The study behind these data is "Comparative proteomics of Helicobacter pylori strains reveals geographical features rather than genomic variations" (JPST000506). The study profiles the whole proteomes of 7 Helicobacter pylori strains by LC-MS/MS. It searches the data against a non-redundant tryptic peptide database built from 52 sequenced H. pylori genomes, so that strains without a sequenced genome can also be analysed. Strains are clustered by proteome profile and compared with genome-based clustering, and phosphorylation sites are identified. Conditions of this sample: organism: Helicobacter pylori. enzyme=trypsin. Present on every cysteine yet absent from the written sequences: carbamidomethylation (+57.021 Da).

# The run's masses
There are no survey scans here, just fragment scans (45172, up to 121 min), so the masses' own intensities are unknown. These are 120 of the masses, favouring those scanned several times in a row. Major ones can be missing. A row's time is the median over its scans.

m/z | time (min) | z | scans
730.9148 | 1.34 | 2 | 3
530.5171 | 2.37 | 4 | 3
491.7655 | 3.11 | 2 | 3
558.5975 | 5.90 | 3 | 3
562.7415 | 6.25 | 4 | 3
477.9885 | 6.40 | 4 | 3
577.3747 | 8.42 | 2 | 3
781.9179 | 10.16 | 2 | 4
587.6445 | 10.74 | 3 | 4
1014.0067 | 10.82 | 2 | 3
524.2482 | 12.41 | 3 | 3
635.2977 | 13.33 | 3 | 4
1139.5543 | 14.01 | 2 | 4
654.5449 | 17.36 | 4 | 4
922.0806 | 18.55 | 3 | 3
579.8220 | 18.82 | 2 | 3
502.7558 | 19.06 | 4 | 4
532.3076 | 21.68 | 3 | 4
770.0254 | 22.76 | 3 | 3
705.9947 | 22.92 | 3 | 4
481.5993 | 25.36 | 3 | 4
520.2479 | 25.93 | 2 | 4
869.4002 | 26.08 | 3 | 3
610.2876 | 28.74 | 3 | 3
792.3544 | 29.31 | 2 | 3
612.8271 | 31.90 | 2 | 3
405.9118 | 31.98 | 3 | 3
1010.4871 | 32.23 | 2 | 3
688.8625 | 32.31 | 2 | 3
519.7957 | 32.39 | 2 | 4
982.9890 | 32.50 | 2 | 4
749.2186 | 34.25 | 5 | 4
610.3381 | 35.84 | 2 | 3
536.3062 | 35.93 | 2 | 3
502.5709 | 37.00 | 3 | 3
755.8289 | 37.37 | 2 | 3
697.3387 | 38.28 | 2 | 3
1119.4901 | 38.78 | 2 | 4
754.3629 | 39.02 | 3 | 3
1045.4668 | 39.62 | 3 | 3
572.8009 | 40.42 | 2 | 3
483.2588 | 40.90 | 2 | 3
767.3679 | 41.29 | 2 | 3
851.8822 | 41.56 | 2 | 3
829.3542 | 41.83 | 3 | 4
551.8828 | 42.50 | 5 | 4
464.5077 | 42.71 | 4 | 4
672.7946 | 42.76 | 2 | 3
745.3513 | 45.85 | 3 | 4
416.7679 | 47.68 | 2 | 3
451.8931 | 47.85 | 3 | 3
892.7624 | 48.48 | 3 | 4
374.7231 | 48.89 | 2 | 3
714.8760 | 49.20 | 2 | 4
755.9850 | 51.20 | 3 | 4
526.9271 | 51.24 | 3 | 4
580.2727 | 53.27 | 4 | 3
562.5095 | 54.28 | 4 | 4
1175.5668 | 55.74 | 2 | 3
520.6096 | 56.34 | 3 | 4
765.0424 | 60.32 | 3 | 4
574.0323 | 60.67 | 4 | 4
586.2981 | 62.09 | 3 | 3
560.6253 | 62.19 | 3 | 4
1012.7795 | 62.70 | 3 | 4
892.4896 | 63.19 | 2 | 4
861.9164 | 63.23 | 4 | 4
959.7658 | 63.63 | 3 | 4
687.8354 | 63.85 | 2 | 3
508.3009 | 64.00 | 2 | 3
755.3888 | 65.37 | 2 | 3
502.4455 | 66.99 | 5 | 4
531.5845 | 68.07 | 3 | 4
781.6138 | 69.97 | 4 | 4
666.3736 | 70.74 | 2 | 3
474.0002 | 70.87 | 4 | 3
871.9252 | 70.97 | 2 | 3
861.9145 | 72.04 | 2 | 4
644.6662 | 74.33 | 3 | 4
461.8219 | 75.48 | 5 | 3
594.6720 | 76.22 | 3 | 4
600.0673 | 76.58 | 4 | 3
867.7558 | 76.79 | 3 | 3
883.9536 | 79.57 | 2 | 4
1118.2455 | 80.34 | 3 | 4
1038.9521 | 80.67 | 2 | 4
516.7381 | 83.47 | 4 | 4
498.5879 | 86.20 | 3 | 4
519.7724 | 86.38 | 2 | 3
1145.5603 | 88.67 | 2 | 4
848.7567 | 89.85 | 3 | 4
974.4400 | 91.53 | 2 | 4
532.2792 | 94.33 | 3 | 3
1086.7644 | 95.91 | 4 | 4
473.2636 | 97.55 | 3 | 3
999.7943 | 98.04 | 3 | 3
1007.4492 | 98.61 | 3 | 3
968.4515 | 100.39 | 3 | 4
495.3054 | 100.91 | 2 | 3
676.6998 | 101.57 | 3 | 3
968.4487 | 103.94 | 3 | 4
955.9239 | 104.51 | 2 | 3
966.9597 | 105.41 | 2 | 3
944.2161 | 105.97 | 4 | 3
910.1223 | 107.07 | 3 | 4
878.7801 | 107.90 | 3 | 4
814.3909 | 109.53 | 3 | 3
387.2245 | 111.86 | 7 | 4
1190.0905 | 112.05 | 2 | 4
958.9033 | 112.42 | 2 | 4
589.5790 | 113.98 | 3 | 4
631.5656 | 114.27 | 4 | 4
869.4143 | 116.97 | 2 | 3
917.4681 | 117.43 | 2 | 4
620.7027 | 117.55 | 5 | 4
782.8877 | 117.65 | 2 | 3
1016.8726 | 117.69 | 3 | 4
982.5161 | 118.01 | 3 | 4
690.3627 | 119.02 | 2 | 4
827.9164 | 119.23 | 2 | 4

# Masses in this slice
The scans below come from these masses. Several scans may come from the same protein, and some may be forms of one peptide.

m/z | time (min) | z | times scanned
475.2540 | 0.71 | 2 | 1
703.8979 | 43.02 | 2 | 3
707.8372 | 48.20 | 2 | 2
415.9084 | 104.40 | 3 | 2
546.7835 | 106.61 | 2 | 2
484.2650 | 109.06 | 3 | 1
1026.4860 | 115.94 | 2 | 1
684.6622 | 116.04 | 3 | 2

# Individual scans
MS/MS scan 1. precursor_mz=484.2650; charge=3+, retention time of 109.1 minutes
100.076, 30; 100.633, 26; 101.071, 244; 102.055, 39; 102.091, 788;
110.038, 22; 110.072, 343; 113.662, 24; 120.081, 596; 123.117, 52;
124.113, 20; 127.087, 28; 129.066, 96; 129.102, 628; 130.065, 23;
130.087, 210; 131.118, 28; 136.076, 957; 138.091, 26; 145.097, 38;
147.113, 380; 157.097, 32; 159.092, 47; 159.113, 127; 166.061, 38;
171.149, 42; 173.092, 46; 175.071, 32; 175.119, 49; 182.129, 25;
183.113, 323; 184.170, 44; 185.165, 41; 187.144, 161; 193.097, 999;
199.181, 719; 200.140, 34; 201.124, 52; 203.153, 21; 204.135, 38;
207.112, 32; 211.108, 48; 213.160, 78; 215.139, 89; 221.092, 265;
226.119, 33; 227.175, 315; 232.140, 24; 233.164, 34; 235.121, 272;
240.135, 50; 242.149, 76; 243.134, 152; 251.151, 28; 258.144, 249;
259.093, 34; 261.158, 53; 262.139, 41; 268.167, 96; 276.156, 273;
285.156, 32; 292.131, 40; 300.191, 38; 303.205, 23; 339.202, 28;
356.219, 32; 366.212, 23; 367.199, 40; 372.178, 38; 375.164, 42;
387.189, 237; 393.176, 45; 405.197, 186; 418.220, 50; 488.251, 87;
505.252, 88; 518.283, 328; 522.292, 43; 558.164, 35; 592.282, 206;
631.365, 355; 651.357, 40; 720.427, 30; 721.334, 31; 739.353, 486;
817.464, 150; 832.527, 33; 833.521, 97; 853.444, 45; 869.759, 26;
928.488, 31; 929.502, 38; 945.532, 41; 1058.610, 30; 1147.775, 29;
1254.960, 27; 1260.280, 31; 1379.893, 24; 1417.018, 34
Annotation: y1 = 147.113; y2 = 276.156; y3 = 405.197; y4 = 518.283; y5 = 631.365; y7 = 817.464; y8 = 945.532; y9 = 1058.610; b2 = 221.092; b3 = 292.131; b4 = 393.176; y1-H2O = 129.102; y1-NH3 = 130.087; y2-H2O = 258.144; y3-H2O = 387.189; y8-NH3 = 928.488; b4-H2O = 375.164; b5-H2O = 488.251; a2 = 193.097; int. SVI = 300.191; int. ILE = 356.219; int. LEE = 372.178; immonium Q = 101.071; immonium E = 102.055; immonium Y = 136.076
Proposed peptides:
* GYATLQSVILEEK [secure, 99%]

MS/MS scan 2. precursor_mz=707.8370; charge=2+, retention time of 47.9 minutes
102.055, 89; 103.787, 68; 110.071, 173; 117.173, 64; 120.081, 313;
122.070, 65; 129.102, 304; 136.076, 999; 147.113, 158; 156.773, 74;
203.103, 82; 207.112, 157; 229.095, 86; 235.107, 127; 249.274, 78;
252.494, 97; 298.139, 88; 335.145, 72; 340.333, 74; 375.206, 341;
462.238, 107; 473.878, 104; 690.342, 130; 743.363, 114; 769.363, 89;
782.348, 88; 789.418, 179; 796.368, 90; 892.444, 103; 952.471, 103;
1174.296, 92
Annotation: y1 = 147.113; y3 = 375.206; y4 = 462.238; y6 = 690.342; y7 = 789.418; y8 = 952.471; b2 = 235.107; y1-H2O = 129.102; a2 = 207.112; int. NN = 229.095; immonium Y = 136.076
Proposed peptides:
* YANNYVDLSPMK [secure, 99%]

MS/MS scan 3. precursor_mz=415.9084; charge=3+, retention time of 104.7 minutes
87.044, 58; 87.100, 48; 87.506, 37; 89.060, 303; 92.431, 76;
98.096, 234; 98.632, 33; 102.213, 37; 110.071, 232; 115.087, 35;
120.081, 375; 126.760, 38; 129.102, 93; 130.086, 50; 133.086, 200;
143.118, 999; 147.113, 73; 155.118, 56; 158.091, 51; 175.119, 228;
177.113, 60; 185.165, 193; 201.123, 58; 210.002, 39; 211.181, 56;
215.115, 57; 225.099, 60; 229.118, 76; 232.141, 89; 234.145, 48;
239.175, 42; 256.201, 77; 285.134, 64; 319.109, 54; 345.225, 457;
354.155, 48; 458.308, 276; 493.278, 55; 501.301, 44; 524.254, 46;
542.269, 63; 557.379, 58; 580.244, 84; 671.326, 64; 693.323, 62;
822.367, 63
Annotation: no assignments
Proposed peptides: not identified

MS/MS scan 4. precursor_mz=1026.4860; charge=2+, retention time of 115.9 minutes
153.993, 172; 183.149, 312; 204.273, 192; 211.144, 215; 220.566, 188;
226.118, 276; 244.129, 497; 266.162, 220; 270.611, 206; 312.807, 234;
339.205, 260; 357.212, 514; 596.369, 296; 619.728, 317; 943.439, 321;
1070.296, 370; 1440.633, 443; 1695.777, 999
Annotation: y8 = 943.439; y14 = 1695.777; b2 = 244.129; b3 = 357.212; b2-H2O = 226.118; b3-H2O = 339.205; int. IP-CO = 183.149; int. IP = 211.144
Proposed peptides:
* DKIPLYTDYGDFYTNAR [uncertain, 60%]
* another sequence or form [uncertain, 40%]

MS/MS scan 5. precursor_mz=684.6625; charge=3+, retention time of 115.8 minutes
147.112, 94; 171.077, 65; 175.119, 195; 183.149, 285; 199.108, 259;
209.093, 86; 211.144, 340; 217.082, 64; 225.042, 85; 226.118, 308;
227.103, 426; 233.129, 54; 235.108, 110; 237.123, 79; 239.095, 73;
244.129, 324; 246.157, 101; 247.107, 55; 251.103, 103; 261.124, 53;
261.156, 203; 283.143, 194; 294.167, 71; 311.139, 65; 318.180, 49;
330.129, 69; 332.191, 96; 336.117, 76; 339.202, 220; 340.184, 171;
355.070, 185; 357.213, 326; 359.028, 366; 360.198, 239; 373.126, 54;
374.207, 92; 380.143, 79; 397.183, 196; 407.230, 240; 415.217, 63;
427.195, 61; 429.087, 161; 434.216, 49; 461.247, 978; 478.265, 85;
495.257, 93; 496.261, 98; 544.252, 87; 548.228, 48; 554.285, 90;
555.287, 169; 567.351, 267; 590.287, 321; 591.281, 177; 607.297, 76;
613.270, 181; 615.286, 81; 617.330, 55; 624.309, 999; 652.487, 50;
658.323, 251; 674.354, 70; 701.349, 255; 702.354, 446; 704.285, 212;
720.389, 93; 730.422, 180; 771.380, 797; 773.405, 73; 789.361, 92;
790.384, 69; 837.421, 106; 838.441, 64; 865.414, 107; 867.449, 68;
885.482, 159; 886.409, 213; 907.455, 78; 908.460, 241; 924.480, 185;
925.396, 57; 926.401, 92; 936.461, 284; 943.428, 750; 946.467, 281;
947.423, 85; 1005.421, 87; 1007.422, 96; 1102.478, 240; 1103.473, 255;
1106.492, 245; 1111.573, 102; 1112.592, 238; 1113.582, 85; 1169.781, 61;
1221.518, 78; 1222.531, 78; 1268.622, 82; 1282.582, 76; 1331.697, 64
Annotation: y1 = 175.119; y2 = 246.157; y3 = 360.198; y4 = 461.247; y5 = 624.309; y6 = 771.380; y7 = 886.409; y8 = 943.428; y9 = 1106.492; y10 = 1221.518; b2 = 244.129; b3 = 357.213; b5 = 567.351; b6 = 730.422; b9²⁺ = 555.287; y8-NH3 = 926.401; b2-H2O = 226.118; b2-NH3 = 227.103; b3-H2O = 339.202; b3-NH3 = 340.184; b7-H2O²⁺ = 407.230; int. IP-CO = 183.149; int. IP = 211.144; int. TD = 217.082; int. FY-CO = 283.143; int. FY = 311.139; int. DYG = 336.117; int. PLY = 374.207; int. YTD = 380.143; int. PLYTD = 590.287; y10 iso1 = 1222.531
Proposed peptides:
* DKIPLYTDYGDFYTNAR [secure, 99%]

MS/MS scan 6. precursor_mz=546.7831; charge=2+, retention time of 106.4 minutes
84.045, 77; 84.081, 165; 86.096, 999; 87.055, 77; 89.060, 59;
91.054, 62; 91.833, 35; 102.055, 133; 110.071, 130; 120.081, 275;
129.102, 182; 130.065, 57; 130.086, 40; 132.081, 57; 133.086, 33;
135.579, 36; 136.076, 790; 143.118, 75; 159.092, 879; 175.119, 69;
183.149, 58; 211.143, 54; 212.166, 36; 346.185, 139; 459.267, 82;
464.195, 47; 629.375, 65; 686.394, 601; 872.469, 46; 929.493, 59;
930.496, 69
Annotation: y1 = 175.119; y3 = 346.185; y4 = 459.267; y6 = 629.375; y7 = 686.394; y8 = 872.469; y9 = 929.493; b4 = 464.195; immonium L/I = 86.096; immonium N = 87.055; immonium Y = 136.076; immonium W = 159.092; y9 iso1 = 930.496
Proposed peptides:
* YGWGGLLGNR [secure, 99%]

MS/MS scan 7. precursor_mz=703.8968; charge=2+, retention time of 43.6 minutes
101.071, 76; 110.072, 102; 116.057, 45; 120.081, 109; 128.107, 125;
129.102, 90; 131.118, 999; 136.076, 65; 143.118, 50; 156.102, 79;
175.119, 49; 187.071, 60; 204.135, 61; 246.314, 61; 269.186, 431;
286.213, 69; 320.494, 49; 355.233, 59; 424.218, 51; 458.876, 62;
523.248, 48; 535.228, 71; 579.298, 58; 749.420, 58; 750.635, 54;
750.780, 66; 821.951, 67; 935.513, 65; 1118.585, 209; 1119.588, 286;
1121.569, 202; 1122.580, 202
Annotation: no assignments
Proposed peptides: no confident match

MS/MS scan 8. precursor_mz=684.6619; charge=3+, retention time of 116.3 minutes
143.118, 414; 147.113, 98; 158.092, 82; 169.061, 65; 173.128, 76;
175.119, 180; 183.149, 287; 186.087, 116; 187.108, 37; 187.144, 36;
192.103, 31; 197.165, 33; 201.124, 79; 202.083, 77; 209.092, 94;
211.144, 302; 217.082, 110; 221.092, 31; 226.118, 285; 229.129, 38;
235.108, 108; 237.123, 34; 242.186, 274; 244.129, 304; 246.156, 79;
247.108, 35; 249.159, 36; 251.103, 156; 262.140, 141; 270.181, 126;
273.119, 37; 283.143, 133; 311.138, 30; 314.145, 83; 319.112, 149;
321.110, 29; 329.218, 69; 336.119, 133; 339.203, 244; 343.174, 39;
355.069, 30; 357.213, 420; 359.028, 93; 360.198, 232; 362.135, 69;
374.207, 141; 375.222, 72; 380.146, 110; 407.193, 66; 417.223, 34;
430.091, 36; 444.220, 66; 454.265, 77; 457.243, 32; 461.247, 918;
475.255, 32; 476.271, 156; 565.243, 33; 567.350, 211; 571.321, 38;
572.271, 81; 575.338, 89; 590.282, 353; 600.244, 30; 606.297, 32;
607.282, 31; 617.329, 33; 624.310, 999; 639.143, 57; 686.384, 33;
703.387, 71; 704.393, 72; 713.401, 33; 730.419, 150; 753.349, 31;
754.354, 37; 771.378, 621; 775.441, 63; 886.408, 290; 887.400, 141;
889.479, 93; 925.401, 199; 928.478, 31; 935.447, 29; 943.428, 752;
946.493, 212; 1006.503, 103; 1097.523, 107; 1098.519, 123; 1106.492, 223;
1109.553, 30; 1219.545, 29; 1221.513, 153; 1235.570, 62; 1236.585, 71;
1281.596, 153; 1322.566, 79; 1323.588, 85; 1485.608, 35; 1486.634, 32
The same precursor as scan 5. Recurring here: that scan's y3, y4, y5, y6, y7, y8, y9 and y10.
Annotation: y1 = 175.119; y2 = 246.156; y3 = 360.198; y4 = 461.247; y5 = 624.310; y6 = 771.378; y7 = 886.408; y8 = 943.428; y9 = 1106.492; y10 = 1221.513; y11 = 1322.566; b2 = 244.129; b3 = 357.213; b4 = 454.265; b5 = 567.350; b6 = 730.419; b8 = 946.493; b9 = 1109.553; b11 = 1281.596; y1-NH3 = 158.092; y2-NH3 = 229.129; y3-NH3 = 343.174; y4-NH3 = 444.220; y5-H2O = 606.297; y5-NH3 = 607.282; y6-NH3 = 754.354; b2-H2O = 226.118; b3-H2O = 339.203; b8-H2O = 928.478; a3 = 329.218; int. IP-CO = 183.149; int. NA = 186.087; int. IP = 211.144; int. TD = 217.082; int. YG = 221.092; int. KI = 242.186; int. FY-CO = 283.143; int. FY = 311.138; int. DYG = 336.119; int. YTD-H2O = 362.135; int. PLY = 374.207; int. YTD = 380.146; int. PLYT = 475.255; int. PLYTD = 590.282; int. PLYTDY = 753.349
Proposed peptides:
* DKIPLYTDYGDFYTNAR [secure, 99%]

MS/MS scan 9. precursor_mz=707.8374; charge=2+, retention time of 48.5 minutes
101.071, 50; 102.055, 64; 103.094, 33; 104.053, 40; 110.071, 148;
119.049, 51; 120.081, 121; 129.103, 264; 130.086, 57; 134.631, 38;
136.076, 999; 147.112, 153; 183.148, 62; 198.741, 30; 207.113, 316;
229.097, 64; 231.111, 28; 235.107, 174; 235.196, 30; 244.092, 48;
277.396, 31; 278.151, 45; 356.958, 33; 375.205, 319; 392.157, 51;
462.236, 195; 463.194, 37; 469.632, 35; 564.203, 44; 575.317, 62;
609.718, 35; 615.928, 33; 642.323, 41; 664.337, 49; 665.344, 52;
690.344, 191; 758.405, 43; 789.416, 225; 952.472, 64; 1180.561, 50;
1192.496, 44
The same precursor as scan 2. Shared peaks include that scan's b2, y1, y3, y4, y6, y7 and y8.
Annotation: y1 = 147.112; y2 = 278.151; y3 = 375.205; y4 = 462.236; y5 = 575.317; y6 = 690.344; y7 = 789.416; y8 = 952.472; y10 = 1180.561; b2 = 235.107; b4 = 463.194; y1-H2O = 129.103; y1-NH3 = 130.086; a2 = 207.113; int. NNY = 392.157; immonium M = 104.053; immonium Y = 136.076
Proposed peptides:
* YANNYVDLSPMK [secure, 99%]

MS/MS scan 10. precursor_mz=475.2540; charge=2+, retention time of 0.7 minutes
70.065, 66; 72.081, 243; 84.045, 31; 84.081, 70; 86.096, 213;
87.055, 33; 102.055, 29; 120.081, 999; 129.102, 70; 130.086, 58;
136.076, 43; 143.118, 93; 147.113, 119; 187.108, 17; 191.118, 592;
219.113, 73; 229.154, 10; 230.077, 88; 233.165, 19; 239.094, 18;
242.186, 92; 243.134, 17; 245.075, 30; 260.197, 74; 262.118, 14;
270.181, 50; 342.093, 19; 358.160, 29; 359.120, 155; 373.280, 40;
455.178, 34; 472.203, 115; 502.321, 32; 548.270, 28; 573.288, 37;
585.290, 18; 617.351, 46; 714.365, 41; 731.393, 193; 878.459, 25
Annotation: y1 = 147.113; y2 = 260.197; y3 = 373.280; y4 = 502.321; y5 = 617.351; y6 = 731.393; y7 = 878.459; b2 = 219.113; y1-H2O = 129.102; y1-NH3 = 130.086; y2-H2O = 242.186; y6-NH3 = 714.365; a2 = 191.118; int. ND = 230.077; int. EL = 243.134; int. DE = 245.075; int. FN = 262.118; int. DEL = 358.160; int. NDE = 359.120; int. NDEL = 472.203; immonium E-H2O = 84.045; immonium K-NH3 = 84.081; immonium L/I = 86.096; immonium N = 87.055; immonium E = 102.055; immonium F = 120.081
Proposed peptides:
* AFNDELIK [secure, 99%]

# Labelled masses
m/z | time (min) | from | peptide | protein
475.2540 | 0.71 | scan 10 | AFNDELIK | Lipoprotein (A0A7K1NZ19)
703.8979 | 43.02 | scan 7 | unknown | -
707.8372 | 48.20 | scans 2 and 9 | YANNYVDLSPMK | Lipoprotein (A0A7K1NZ19)
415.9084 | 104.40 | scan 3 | unknown | -
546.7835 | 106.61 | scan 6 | YGWGGLLGNR | Lipoprotein (A0A7K1NZ19)
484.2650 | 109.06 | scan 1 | GYATLQSVILEEK | Lipoprotein (A0A7K1NZ19)
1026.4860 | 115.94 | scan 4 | DKIPLYTDYGDFYTNAR (uncertain) | Lipoprotein (A0A7K1NZ19), if the peptide is right
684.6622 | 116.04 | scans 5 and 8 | DKIPLYTDYGDFYTNAR | Lipoprotein (A0A7K1NZ19)

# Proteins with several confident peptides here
- Scans 1, 2, 5, 6, 8, 9 and 10: 5 peptides of Lipoprotein (F7218_01930, A0A7K1NZ19). These scans cover residues 104-111, 216-232, 266-278, 304-313 and 340-351 of its 457 residues. Scan 4 may belong here too.